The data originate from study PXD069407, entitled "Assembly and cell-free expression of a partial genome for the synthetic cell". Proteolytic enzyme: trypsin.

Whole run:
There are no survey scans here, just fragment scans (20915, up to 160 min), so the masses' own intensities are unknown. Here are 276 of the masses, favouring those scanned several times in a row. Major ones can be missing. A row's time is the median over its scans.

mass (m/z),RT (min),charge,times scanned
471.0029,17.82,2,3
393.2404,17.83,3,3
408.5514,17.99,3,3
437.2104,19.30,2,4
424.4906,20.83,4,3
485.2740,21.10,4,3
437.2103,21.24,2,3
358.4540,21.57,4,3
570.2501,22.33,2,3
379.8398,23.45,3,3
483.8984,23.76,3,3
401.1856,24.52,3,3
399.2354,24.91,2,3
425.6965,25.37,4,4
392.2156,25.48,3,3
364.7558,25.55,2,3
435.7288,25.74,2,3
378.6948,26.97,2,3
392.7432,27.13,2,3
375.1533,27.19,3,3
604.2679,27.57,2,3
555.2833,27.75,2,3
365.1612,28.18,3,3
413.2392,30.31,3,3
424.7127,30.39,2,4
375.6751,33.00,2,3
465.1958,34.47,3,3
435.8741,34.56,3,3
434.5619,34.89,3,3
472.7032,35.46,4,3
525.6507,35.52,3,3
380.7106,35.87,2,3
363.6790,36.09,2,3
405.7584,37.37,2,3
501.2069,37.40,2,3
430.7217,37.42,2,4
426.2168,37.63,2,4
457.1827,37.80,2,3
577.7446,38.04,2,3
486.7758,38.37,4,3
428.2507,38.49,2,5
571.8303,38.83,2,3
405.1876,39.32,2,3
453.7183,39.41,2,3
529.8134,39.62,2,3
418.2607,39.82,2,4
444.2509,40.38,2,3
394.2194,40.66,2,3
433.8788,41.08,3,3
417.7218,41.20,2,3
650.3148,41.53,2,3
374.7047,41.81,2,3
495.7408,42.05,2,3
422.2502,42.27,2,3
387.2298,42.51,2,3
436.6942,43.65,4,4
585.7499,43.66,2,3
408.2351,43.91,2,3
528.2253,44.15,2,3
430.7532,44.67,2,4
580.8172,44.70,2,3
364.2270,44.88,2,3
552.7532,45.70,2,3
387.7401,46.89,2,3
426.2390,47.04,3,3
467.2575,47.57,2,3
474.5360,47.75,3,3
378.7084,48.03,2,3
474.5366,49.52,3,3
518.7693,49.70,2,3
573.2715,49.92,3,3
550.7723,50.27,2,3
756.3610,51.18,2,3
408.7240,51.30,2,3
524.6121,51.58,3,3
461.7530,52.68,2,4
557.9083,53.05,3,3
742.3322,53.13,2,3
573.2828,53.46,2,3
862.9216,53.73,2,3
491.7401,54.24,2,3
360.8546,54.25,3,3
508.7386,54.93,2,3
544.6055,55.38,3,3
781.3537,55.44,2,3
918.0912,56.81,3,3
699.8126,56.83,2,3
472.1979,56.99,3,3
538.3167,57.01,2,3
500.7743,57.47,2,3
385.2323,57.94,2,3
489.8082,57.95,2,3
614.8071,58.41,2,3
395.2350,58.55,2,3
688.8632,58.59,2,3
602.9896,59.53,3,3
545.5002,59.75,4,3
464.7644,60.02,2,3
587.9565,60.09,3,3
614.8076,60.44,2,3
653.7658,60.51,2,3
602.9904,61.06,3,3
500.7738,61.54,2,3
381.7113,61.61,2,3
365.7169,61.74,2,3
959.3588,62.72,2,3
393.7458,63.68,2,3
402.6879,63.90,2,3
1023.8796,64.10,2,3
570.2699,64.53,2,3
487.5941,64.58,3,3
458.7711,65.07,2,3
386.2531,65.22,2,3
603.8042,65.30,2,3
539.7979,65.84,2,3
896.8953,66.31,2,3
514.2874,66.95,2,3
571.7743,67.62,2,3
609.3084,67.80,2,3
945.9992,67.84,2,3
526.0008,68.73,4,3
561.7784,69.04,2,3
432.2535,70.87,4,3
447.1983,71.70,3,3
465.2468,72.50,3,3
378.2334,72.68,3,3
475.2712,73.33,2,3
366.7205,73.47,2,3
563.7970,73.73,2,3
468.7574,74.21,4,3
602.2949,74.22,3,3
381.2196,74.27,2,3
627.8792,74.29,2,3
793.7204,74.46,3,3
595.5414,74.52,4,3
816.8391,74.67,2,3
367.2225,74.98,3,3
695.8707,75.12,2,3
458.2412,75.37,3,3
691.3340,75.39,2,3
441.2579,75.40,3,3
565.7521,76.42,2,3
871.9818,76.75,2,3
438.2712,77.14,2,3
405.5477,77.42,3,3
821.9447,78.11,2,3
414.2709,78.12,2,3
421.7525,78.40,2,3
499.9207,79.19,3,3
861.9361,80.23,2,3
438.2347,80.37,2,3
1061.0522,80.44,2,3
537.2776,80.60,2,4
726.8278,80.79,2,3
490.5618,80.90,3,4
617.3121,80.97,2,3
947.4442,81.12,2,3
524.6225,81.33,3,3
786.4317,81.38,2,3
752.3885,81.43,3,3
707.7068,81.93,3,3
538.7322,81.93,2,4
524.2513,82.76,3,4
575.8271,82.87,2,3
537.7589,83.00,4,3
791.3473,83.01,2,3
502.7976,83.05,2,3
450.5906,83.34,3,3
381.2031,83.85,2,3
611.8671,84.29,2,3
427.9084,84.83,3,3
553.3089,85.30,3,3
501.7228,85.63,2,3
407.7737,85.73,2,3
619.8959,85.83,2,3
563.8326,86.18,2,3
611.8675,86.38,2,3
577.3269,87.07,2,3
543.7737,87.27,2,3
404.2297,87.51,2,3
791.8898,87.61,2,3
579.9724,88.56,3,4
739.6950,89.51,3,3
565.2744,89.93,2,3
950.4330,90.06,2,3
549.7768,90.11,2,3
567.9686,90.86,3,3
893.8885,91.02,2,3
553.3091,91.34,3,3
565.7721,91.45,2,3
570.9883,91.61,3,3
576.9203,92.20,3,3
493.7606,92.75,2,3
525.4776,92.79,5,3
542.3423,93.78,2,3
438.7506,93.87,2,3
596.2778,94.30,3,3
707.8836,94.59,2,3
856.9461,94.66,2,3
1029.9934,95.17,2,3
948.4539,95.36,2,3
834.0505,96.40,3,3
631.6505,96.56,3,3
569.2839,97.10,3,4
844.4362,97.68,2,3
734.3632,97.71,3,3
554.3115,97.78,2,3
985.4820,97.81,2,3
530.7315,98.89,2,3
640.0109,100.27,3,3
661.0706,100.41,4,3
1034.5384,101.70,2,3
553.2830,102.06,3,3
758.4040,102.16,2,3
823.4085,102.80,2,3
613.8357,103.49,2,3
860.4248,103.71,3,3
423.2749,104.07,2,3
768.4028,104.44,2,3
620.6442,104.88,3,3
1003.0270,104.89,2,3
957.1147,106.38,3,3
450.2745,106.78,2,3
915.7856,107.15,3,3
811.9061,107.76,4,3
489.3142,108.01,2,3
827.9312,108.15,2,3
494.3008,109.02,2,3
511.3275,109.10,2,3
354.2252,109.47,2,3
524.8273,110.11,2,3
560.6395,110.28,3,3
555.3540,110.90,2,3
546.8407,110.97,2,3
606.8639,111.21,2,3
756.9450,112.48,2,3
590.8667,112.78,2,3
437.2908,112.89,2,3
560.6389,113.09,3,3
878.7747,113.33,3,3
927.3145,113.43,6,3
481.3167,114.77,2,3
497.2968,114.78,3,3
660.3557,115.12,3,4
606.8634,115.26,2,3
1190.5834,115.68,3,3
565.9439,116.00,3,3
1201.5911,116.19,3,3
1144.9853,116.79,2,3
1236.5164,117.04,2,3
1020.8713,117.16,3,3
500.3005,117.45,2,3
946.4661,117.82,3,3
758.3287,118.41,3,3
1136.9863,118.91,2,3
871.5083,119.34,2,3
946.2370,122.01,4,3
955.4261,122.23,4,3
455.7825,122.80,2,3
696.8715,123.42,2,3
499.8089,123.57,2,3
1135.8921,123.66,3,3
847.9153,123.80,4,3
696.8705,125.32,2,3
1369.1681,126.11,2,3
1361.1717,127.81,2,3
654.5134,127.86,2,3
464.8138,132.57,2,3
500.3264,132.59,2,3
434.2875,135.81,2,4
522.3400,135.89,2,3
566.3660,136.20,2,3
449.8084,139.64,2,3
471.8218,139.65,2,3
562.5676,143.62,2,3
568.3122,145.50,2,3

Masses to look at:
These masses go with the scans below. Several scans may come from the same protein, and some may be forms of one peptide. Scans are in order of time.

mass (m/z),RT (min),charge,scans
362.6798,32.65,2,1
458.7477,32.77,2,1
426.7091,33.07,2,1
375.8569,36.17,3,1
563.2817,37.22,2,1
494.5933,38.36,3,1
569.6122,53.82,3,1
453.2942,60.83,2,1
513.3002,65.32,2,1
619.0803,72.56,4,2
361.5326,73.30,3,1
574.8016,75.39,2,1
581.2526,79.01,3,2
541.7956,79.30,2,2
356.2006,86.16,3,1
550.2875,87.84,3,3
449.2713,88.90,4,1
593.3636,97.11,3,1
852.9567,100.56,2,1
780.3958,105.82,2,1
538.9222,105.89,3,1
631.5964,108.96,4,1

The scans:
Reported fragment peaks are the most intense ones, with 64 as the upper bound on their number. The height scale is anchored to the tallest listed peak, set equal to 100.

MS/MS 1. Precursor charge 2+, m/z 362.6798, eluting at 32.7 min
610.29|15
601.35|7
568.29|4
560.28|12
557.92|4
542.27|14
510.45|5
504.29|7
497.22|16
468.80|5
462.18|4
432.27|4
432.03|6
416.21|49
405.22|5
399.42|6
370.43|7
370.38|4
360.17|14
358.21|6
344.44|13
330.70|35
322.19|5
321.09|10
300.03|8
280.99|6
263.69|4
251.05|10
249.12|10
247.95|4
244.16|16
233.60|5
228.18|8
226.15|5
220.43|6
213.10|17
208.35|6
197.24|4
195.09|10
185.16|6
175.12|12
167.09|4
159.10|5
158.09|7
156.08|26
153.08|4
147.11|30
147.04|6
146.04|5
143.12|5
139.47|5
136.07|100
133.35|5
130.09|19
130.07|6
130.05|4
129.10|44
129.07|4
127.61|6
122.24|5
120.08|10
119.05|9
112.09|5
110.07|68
Assignments:
imm. H	110.07
imm. F	120.08
b2	129.07
y1	156.08
y2-H2O	195.09
y2	213.10
y4(2+)	249.12
y3	360.17
y4	497.22
Proposed sequence: AGVHFGH [65%]

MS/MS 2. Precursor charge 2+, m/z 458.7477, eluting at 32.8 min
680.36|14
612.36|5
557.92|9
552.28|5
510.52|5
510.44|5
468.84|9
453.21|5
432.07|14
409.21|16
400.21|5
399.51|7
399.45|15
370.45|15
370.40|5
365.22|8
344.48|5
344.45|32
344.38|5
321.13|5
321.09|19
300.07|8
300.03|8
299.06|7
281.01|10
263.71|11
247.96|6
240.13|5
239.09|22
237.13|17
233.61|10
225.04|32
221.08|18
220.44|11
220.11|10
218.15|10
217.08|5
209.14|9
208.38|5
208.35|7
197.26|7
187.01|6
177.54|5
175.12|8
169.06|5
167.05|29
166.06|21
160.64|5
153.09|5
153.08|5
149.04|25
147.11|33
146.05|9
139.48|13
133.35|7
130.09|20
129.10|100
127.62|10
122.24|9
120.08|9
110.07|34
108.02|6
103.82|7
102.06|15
Assignments: -
Proposed sequence: no reliable match

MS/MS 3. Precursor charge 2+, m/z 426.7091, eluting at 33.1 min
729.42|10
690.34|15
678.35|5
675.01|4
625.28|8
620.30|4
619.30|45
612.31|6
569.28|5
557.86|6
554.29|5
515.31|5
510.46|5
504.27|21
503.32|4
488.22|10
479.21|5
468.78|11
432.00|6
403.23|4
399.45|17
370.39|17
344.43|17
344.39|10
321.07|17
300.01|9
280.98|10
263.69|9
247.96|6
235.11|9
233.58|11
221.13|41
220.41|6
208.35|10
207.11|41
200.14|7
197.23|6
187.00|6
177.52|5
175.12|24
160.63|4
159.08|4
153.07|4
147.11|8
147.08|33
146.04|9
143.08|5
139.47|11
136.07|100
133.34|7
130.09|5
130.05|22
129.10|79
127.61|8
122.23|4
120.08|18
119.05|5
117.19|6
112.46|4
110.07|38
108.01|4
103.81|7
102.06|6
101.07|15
Assignments:
a2	101.07
imm. H	110.07
imm. F	120.08
y1-NH3	130.05
y1	147.08
a3	200.14
y4	488.22
b6	569.28
y5	625.28
Proposed sequence: AGVHFGHQ [55%]

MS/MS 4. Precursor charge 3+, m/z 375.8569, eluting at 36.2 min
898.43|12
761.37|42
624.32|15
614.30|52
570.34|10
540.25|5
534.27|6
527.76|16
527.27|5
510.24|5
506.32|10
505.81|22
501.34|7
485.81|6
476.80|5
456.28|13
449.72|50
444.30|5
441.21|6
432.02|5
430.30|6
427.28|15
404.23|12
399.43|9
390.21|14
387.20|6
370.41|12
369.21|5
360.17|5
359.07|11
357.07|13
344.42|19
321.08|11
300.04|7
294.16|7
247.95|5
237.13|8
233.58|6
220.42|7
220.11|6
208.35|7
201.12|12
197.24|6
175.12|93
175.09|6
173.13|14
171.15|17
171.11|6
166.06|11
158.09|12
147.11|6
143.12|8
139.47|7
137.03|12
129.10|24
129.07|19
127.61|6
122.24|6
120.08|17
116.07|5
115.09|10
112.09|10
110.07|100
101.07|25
Assignments:
a2	101.07
imm. H	110.07
imm. R-NH3	112.09
imm. F	120.08
b2	129.07
y1-NH3	158.09
y1	175.12
int(VH)	237.13
int(GVH)	294.16
y3-NH3	387.20
y3	404.23
y7(2+)	449.72
y9(2+)	527.76
y4-NH3	540.25
y5	614.30
y6	761.37
y7	898.43
Proposed sequence: AGVHFGH[Oxidation]QTR [75%]

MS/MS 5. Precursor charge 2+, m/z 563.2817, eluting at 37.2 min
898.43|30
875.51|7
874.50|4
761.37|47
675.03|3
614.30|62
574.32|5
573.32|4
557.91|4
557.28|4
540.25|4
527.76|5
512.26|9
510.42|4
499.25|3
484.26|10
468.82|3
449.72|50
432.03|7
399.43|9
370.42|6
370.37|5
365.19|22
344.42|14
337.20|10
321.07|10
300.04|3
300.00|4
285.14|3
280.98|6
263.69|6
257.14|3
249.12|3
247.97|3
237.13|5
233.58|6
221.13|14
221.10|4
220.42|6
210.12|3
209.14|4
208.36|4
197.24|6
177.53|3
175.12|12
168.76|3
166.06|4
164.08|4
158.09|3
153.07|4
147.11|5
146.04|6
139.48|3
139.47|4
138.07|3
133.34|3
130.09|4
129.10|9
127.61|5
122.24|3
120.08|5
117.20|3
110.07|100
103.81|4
Assignments:
imm. H	110.07
imm. F	120.08
y1-NH3	158.09
y1	175.12
int(VH-CO)	209.14
b3-H2O	210.12
int(VH)	237.13
int(HF-CO)	257.14
int(HF)	285.14
a4	337.20
b4	365.19
y7(2+)	449.72
a5	484.26
y8(2+)	499.25
b5	512.26
y9(2+)	527.76
y4-NH3	540.25
y4	557.28
y5	614.30
y6	761.37
y7	898.43
Proposed sequence: AGVHFGH[Oxidation]QTR [70%]

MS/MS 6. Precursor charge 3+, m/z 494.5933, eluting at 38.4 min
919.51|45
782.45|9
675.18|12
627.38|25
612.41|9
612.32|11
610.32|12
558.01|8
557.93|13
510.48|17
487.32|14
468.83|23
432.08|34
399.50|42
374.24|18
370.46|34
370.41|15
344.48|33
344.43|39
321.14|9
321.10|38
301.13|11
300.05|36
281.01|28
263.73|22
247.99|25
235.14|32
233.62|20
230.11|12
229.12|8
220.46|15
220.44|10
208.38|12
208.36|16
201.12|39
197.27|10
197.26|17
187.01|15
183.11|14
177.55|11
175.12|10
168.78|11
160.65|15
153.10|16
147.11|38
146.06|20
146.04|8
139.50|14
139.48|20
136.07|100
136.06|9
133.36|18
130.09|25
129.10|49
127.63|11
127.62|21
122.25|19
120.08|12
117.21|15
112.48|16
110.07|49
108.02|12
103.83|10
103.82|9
Assignments:
imm. H	110.07
y1-H2O	129.10
y1-NH3	130.09
imm. Y	136.07
y1	147.11
a2	235.14
y4	374.24
y5	487.32
y11(2+)	610.32
y8	782.45
y9	919.51
Proposed sequence: VYYHHTGHIGGIK [99%]

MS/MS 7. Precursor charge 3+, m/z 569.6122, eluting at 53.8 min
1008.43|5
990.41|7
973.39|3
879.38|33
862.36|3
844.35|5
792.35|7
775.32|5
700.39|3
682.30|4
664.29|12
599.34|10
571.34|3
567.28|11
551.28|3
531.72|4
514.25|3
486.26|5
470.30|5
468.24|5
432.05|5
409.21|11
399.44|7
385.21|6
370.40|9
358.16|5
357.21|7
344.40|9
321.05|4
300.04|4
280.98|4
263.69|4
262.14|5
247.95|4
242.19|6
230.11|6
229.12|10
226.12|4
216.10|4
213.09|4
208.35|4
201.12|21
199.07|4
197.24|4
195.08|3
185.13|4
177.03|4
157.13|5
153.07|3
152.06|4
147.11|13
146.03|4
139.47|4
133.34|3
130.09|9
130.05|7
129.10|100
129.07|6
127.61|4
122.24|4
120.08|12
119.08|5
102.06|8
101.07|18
Assignments:
imm. Q	101.07
imm. E	102.06
imm. F	120.08
y1-H2O	129.10
y1-NH3	130.09
y1	147.11
b2	242.19
y2	262.14
b3	357.21
int(DLE)	358.16
y3	409.21
b4	470.30
int(KDLE)	486.26
y5	567.28
b5	599.34
y6	664.29
b6	700.39
y7-NH3	775.32
y7	792.35
y8-NH3	862.36
y8	879.38
y9-NH3	990.41
Proposed sequence: LKDLETQSQD[Dehydrated]GTFDK [85%]

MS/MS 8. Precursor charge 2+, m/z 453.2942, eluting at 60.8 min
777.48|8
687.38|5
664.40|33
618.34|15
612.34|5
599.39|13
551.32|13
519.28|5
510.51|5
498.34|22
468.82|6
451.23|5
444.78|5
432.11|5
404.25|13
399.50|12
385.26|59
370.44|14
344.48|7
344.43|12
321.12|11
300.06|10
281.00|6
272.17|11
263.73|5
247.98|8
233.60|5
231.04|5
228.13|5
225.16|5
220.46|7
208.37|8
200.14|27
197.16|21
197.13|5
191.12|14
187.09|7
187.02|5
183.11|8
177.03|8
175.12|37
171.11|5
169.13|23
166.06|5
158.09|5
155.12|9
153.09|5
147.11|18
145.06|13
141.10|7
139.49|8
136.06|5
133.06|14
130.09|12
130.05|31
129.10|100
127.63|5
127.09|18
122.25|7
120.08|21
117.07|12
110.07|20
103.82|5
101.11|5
Assignments:
a1	101.11
imm. F	120.08
y1-H2O	129.10
y1-NH3	130.09
y1	147.11
b2-NH3	225.16
y4	404.25
precursor-NH3(2+)	444.78
y5	551.32
y6	664.40
y7	777.48
Proposed sequence: KILFVGTK [99%]

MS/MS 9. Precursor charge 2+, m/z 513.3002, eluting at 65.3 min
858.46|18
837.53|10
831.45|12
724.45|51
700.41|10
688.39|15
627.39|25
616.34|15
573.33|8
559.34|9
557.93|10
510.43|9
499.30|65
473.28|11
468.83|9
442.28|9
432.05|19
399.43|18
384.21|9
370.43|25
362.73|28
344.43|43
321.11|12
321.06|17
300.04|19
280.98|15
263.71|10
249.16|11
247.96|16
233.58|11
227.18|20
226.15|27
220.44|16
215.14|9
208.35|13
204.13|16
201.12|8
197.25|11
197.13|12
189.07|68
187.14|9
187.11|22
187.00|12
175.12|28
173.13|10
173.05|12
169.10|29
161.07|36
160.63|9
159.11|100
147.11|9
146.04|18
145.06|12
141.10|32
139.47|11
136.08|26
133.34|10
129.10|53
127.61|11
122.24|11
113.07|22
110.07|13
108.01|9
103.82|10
Assignments:
a2	161.07
y1	175.12
b2	189.07
y7(2+)	362.73
y4	442.28
y5	499.30
y6	627.39
y7	724.45
y8	837.53
Proposed sequence: GMLPKGPLGR [99%]

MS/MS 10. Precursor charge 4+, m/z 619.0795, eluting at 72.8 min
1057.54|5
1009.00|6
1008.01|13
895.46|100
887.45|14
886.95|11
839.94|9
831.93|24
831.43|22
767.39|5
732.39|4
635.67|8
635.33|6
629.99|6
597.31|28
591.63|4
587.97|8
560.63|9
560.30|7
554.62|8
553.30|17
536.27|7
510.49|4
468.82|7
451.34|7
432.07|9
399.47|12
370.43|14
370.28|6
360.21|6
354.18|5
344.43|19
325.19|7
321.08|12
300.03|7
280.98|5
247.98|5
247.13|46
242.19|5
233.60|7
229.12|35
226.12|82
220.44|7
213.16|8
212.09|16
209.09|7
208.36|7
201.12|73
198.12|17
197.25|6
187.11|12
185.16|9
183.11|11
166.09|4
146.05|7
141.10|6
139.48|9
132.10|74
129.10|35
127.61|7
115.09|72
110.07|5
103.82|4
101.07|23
Assignments:
imm. Q	101.07
imm. H	110.07
y1	132.10
y2-H2O	229.12
b2	242.19
y2	247.13
int(PQV)	325.19
int(QQP)	354.18
y3	360.21
b3	370.28
b4-H2O	451.34
int(PQVLD)	553.30
b15(3+)	554.62
b16(3+)	597.31
b14(2+)	767.39
b15(2+)	831.43
b15(2+) 13C	831.93
b16-NH3(2+)	886.95
b16(2+)	895.46
b18(2+)	1008.01
b19(2+)	1057.54
Proposed sequence: KLKVYAGNEHNHAAQQPQVLDI [90%]

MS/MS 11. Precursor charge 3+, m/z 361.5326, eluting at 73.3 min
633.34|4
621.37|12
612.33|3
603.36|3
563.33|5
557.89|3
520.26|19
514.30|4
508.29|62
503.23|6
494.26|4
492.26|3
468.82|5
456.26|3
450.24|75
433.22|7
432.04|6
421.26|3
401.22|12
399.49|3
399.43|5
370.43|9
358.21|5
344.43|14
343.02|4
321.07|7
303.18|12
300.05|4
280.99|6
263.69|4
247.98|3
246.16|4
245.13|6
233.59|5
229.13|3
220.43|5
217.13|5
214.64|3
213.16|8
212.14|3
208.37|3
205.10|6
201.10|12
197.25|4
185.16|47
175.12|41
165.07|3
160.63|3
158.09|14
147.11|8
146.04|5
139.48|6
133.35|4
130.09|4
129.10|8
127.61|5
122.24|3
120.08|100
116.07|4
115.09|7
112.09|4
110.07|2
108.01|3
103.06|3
Assignments:
imm. R-NH3	112.09
imm. F	120.08
y1-NH3	158.09
y1	175.12
int(FG)	205.10
b2-CH4SO	212.14
int(PF-CO)	217.13
y2-NH3	229.13
int(PF)	245.13
y2	246.16
y3	303.18
int(PFI)	358.21
y4-NH3	433.22
y4	450.24
b4-CH4SO	456.26
a4	492.26
b4-NH3	503.23
b4	520.26
y5	563.33
b5	633.34
Proposed sequence: M[Oxidation]KPFIFGAR [99%]

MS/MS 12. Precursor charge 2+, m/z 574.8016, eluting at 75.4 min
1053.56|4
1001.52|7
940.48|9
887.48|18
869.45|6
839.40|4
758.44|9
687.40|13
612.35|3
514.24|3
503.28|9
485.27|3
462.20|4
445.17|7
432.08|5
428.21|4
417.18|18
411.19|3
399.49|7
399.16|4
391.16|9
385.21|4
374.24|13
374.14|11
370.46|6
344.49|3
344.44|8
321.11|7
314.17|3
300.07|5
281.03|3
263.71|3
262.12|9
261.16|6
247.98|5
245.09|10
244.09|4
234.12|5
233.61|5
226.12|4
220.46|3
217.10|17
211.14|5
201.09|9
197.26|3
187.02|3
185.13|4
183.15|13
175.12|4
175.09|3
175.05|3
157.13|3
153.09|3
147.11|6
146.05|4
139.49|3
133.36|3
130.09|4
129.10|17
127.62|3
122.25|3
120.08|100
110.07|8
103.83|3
Assignments:
imm. F	120.08
y1-H2O	129.10
y1-NH3	130.09
y1	147.11
int(AL-CO)	157.13
int(AL)	185.13
int(EA)	201.09
a2	234.12
int(NE)	244.09
b2-NH3	245.09
y2	261.16
b2	262.12
int(EAL)	314.17
b3-NH3	374.14
y3	374.24
int(EALA)	385.21
b3	391.16
int(NEAL)	428.21
b4-NH3	445.17
b4	462.20
y4-H2O	485.27
y4	503.28
y6	687.40
y7	758.44
y8	887.48
y9	1001.52
Proposed sequence: FNEALAELNK [99%]

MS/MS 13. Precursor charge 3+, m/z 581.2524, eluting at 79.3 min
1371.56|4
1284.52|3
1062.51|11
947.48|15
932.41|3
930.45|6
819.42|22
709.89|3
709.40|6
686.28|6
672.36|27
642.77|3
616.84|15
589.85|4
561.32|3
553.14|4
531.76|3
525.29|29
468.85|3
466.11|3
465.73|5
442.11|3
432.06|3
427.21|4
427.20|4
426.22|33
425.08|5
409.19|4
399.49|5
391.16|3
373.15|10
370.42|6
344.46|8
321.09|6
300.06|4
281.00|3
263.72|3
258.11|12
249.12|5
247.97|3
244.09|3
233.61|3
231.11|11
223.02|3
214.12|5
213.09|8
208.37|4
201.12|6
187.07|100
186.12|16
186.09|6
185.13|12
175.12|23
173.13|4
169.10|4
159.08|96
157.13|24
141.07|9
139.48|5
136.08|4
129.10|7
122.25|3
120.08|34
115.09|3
Assignments:
imm. F	120.08
int(AL-CO)	157.13
a2	159.08
int(LS-CO)	173.13
y1	175.12
int(AL)	185.13
int(VN-CO)	186.12
b2	187.07
int(LS)	201.12
int(VN)	214.12
int(DQ)	244.09
b3	258.11
int(DQF)	391.16
y3-NH3	409.19
int(SC[Cysteinyl]D)	425.08
y3	426.22
y7-NH3(2+)	465.73
int(C[Cysteinyl]DQ)	466.11
y4	525.29
y8(2+)	531.76
int(SC[Cysteinyl]DQ)	553.14
y9(2+)	642.77
y5	672.36
y10(2+)	686.28
y6	819.42
y7-NH3	930.45
y7	947.48
y8	1062.51
y9	1284.52
y10	1371.56
Proposed sequence: DAALSC[Cysteinyl]DQFFVNHR [90%]

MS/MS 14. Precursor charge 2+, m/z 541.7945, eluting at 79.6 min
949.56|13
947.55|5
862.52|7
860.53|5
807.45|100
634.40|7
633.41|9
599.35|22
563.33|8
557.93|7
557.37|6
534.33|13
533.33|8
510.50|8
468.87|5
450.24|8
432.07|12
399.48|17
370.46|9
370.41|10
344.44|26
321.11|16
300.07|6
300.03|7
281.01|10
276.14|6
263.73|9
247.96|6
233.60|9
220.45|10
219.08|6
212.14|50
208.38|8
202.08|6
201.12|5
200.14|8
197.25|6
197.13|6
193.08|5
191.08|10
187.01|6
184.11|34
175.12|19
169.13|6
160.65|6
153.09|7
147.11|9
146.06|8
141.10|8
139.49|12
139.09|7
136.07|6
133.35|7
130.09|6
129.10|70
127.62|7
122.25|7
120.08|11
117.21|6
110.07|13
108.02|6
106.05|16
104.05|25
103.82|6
The same neutral mass as scan 11, in a different charge state, but 6 min later. Shared peaks include scan 11's y1, y4 and y5.
Assignments:
imm. M	104.05
imm. F	120.08
y1	175.12
b2-CH4SO	212.14
b2	276.14
y4	450.24
y5	563.33
y7	807.45
Proposed sequence: M[Oxidation]KPFIFGAR [98%]

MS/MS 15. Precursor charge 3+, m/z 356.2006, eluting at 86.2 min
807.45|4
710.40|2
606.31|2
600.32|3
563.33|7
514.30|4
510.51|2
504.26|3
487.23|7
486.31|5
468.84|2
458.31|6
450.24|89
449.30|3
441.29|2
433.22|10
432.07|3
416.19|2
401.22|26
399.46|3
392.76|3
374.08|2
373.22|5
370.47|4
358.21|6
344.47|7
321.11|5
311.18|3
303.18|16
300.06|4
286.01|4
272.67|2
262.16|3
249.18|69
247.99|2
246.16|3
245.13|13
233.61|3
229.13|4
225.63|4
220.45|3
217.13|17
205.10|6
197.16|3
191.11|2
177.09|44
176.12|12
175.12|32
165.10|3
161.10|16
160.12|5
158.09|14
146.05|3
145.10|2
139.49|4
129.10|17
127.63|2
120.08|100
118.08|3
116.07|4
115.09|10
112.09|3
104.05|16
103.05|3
Compared with scan 14, this peptide measures about 15.99 Da lighter. Recurring here: scan 14's y1, y4, y5 and y7.
Assignments:
imm. M	104.05
imm. R-NH3	112.09
imm. F	120.08
y1-NH3	158.09
y1	175.12
int(FG)	205.10
int(PF-CO)	217.13
y4(2+)	225.63
y2-NH3	229.13
int(PF)	245.13
y2	246.16
y3	303.18
int(PFI)	358.21
int(KPF)	373.22
y4-NH3	433.22
y4	450.24
int(KPFI)	486.31
b4-NH3	487.23
b4	504.26
y5	563.33
b5-NH3	600.32
y6	710.40
y7	807.45
Proposed sequence: MKPFIFGAR [99%]

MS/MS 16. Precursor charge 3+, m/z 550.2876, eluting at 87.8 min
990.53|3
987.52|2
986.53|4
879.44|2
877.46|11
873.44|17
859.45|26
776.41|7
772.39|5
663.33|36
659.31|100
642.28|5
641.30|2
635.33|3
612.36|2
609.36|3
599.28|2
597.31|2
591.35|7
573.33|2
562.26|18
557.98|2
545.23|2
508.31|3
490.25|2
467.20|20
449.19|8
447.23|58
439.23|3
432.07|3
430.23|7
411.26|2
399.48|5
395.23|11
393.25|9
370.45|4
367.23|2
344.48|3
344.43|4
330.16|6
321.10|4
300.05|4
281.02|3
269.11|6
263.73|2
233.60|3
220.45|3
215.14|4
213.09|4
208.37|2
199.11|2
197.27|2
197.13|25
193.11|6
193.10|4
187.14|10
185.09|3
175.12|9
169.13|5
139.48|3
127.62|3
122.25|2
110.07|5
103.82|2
Assignments:
b2-NH3	213.09
y8-H2O(2+)	430.23
y8(2+)	439.23
b6-H2O	641.30
b6-NH3	642.28
b6	659.31
b7	772.39
b8	859.45
y8	877.46
y9	990.53
Proposed sequence: QTQMIGLSPGM[Oxidation]TQLK [25%]

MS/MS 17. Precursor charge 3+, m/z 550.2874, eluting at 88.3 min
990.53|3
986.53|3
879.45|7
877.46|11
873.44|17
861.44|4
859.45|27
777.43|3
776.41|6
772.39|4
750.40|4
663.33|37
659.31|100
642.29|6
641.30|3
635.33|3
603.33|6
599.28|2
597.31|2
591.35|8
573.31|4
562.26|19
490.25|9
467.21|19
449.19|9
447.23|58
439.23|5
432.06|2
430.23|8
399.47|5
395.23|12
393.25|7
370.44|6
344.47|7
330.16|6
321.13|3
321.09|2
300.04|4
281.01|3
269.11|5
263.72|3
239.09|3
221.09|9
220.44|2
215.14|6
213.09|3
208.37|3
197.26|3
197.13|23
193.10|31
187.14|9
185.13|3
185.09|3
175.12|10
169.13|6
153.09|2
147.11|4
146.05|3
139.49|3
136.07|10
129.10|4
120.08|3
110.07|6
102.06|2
Assignments:
y1-H2O	129.10
y1	147.11
b2-NH3	213.09
y8-H2O(2+)	430.23
y8(2+)	439.23
b6-H2O	641.30
b6-NH3	642.29
b6	659.31
b7	772.39
b8	859.45
y8	877.46
y9	990.53
Proposed sequence: QTQMIGLSPGM[Oxidation]TQLK [80%]

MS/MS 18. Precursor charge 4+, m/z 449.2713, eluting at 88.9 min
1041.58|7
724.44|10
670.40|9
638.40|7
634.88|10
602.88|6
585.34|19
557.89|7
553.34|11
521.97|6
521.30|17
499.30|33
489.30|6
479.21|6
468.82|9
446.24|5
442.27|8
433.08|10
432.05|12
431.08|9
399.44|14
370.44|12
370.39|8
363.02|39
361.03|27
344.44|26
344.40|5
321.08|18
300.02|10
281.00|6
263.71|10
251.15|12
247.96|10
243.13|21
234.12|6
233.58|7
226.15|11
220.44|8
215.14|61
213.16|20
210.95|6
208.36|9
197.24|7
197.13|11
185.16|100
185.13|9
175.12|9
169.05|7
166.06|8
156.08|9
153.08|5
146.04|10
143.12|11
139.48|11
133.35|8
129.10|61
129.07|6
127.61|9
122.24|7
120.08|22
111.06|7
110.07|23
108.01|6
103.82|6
Relative to scan 9, the neutral mass is about 768.47 Da heavier. The peaks in common include that scan's y1, y4, y5 and y7.
Assignments:
y1	175.12
a2	185.16
b2	213.16
y4	442.27
int(KGM[Oxidation]L)	446.24
y10-CH4SO(2+)	489.30
y5	499.30
y10(2+)	521.30
y11-CH4SO(2+)	553.34
y11(2+)	585.34
y12-CH4SO(2+)	602.88
y12(2+)	634.88
y13-CH4SO(2+)	638.40
y13(2+)	670.40
y7	724.44
y10	1041.58
Proposed sequence: VIEIAVKGM[Oxidation]LPKGPLGR [99%]

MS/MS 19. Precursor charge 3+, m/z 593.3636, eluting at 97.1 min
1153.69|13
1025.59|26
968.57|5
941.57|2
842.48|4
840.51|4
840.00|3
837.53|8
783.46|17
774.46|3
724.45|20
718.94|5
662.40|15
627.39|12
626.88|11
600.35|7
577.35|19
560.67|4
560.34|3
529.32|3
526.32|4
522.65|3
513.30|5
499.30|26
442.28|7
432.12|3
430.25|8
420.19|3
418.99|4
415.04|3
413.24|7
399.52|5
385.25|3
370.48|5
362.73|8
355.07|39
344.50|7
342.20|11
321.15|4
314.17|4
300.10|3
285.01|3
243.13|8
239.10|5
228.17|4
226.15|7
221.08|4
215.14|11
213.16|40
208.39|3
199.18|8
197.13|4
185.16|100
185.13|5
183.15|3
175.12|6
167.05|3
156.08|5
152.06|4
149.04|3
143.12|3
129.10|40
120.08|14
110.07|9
Against scan 18, the neutral mass is about 15.99 Da lighter. The peaks in common include that scan's b2, y1, y4, y5 and y7. Moved by the same mass, divided by the ion's charge: scan 18's y10 to 1025.59, y10(2+) to 513.30, y11(2+) to 577.35, y12(2+) to 626.88, y13(2+) to 662.40.
Assignments:
y1	175.12
int(IA)	185.13
a2	185.16
b2	213.16
int(IE-CO)	215.14
int(PK)	226.15
int(VK)	228.17
int(IE)	243.13
int(EIA)	314.17
b3	342.20
y7(2+)	362.73
int(EIAV)	413.24
int(KGML)	430.25
y4	442.28
y5	499.30
y10(2+)	513.30
y15(3+)	522.65
b5	526.32
y11(2+)	577.35
y12(2+)	626.88
y6	627.39
y13(2+)	662.40
y14(2+)	718.94
y7	724.45
y15-H2O(2+)	774.46
y15(2+)	783.46
y8	837.53
y16(2+)	840.00
y16(2+) 13C	840.51
y9	968.57
y10	1025.59
y11	1153.69
Proposed sequence: VIEIAVKGMLPKGPLGR [99%]

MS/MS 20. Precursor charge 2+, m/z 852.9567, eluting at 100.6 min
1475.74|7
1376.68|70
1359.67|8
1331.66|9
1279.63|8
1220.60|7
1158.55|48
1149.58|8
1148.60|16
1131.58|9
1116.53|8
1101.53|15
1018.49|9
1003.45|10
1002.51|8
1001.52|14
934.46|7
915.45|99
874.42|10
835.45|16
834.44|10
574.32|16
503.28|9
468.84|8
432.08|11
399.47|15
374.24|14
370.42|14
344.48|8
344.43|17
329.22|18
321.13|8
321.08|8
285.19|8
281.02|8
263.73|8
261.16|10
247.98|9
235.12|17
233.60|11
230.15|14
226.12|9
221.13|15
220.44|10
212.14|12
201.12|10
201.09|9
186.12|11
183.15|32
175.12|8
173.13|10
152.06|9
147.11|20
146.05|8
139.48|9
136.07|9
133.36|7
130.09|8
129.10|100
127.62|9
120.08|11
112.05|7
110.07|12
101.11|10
Relative to scan 12, this peptide measures about 556.31 Da heavier. The peaks in common include that scan's y1, y2, y3, y4 and y9. Moved by the same mass: that scan's b4 to 1018.49 (b9 here).
Assignments:
a1	101.11
imm. F	120.08
y1-H2O	129.10
y1-NH3	130.09
y1	147.11
b2-H2O	212.14
b2	230.15
y2	261.16
b3	329.22
y3	374.24
y4	503.28
y5	574.32
y9	1001.52
b9	1018.49
b10	1131.58
y10	1148.60
y11	1279.63
b12	1331.66
y12-NH3	1359.67
y12	1376.68
y13	1475.74
Proposed sequence: KTVPMFNEALAELNK [99%]

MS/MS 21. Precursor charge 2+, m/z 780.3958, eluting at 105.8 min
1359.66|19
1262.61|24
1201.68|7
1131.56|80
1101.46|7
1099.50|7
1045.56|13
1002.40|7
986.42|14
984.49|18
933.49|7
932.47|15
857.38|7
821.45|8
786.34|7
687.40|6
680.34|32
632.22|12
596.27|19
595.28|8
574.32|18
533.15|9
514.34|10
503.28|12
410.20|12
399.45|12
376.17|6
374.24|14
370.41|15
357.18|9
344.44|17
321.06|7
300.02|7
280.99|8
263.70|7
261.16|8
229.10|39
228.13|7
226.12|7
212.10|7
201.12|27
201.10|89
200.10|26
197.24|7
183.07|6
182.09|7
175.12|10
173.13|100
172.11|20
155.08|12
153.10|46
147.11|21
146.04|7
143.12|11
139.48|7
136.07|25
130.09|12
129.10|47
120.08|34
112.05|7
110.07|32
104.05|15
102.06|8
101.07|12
Against scan 20, this peptide measures about 145.12 Da lighter. Recurring here: scan 20's y1, y2, y3, y4 and y5.
Assignments:
imm. E	102.06
imm. M	104.05
imm. F	120.08
y1-H2O	129.10
y1-NH3	130.09
y1	147.11
a2	173.13
b2	201.12
y2	261.16
int(ELN)	357.18
y3	374.24
int(PMF)	376.17
y4	503.28
y5	574.32
y12(2+)	680.34
y6	687.40
y9	984.49
y10	1131.56
y11	1262.61
y12	1359.66
Proposed sequence: TVPMFN[Ammonia-loss]EALAELNK [70%]

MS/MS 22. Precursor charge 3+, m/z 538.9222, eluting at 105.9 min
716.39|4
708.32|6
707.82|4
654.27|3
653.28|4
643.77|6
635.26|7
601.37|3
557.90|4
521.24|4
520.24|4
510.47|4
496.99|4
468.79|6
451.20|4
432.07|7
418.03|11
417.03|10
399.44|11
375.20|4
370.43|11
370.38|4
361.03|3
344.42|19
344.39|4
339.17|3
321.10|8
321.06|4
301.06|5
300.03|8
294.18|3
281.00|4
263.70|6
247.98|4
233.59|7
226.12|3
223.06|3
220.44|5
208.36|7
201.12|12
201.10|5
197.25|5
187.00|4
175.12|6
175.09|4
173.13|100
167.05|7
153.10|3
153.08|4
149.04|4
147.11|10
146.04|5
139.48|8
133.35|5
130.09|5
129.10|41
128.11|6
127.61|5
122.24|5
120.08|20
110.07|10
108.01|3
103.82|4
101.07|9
Assignments: -
Proposed sequence: unidentified

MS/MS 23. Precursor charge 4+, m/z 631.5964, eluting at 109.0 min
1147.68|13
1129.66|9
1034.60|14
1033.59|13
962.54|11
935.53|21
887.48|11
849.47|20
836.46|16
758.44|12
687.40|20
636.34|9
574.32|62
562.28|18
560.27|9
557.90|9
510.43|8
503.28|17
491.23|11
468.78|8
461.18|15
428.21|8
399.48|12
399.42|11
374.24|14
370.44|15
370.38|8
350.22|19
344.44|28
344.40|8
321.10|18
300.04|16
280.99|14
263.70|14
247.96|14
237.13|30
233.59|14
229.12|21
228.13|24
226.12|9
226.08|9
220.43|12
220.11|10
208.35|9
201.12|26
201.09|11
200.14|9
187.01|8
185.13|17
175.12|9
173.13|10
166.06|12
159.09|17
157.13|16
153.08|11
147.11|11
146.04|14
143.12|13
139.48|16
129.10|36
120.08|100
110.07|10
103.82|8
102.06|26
Relative to scan 20, this peptide measures about 818.46 Da heavier. Shared peaks include scan 20's y1, y3, y4 and y5. Moved by the same mass: that scan's b3 to 1147.68 (b10 here).
Assignments:
imm. E	102.06
imm. H	110.07
imm. F	120.08
y1-H2O	129.10
y1	147.11
b2	237.13
b3	350.22
y3	374.24
int(NEAL)	428.21
y4	503.28
y5	574.32
y6	687.40
y7	758.44
y8	887.48
b10-H2O	1129.66
b10	1147.68
Proposed sequence: VHIINLEKTVPMFNEALAELNK [90%]

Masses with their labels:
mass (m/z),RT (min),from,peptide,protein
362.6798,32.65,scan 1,AGVHFGH (uncertain),"rpsB, if the peptide is right"
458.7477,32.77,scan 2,unassigned,-
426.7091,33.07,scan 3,AGVHFGHQ (uncertain),"rpsB, if the peptide is right"
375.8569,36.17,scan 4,AGVHFGH[Oxidation]QTR (uncertain),"rpsB, if the peptide is right"
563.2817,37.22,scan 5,AGVHFGH[Oxidation]QTR (uncertain),"rpsB, if the peptide is right"
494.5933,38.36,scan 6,VYYHHTGHIGGIK,rplM
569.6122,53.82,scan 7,LKDLETQSQD[Dehydrated]GTFDK,rpsB
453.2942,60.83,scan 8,KILFVGTK,rpsB
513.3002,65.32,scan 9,GMLPKGPLGR,rplM
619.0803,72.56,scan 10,KLKVYAGNEHNHAAQQPQVLDI,rplM
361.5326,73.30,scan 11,M[Oxidation]KPFIFGAR,rpsB
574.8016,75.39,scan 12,FNEALAELNK,rpsB
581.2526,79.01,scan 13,DAALSC[Cysteinyl]DQFFVNHR,rpsB
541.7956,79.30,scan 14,M[Oxidation]KPFIFGAR,rpsB
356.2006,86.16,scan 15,MKPFIFGAR,rpsB
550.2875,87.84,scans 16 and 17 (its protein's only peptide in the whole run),QTQMIGLSPGM[Oxidation]TQLK (uncertain),"norR, if the peptide is right (rests on one peptide)"
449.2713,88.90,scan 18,VIEIAVKGM[Oxidation]LPKGPLGR,rplM
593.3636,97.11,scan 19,VIEIAVKGMLPKGPLGR,rplM
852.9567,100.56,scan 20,KTVPMFNEALAELNK,rpsB
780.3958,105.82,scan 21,TVPMFN[Ammonia-loss]EALAELNK (uncertain),"rpsB, if the peptide is right"
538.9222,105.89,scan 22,unassigned,-
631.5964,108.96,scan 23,VHIINLEKTVPMFNEALAELNK,rpsB

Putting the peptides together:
- Scans 6, 9, 10, 18 and 19: 4 peptides of Large ribosomal subunit protein uL13 (rplM, P0AA12, Escherichia coli). These scans cover residues 73-85, 100-116 and 121-142 of its 142 residues.
- Scans 7, 8, 11, 12, 13, 14, 15, 20 and 23: 7 peptides of Small ribosomal subunit protein uS2 (rpsB, P0A7V2, Escherichia coli). These scans cover residues 27-35, 38-59, 66-73, 82-95 and 114-128 of its 241 residues. Scans 1, 3, 4, 5 and 21 may belong here too.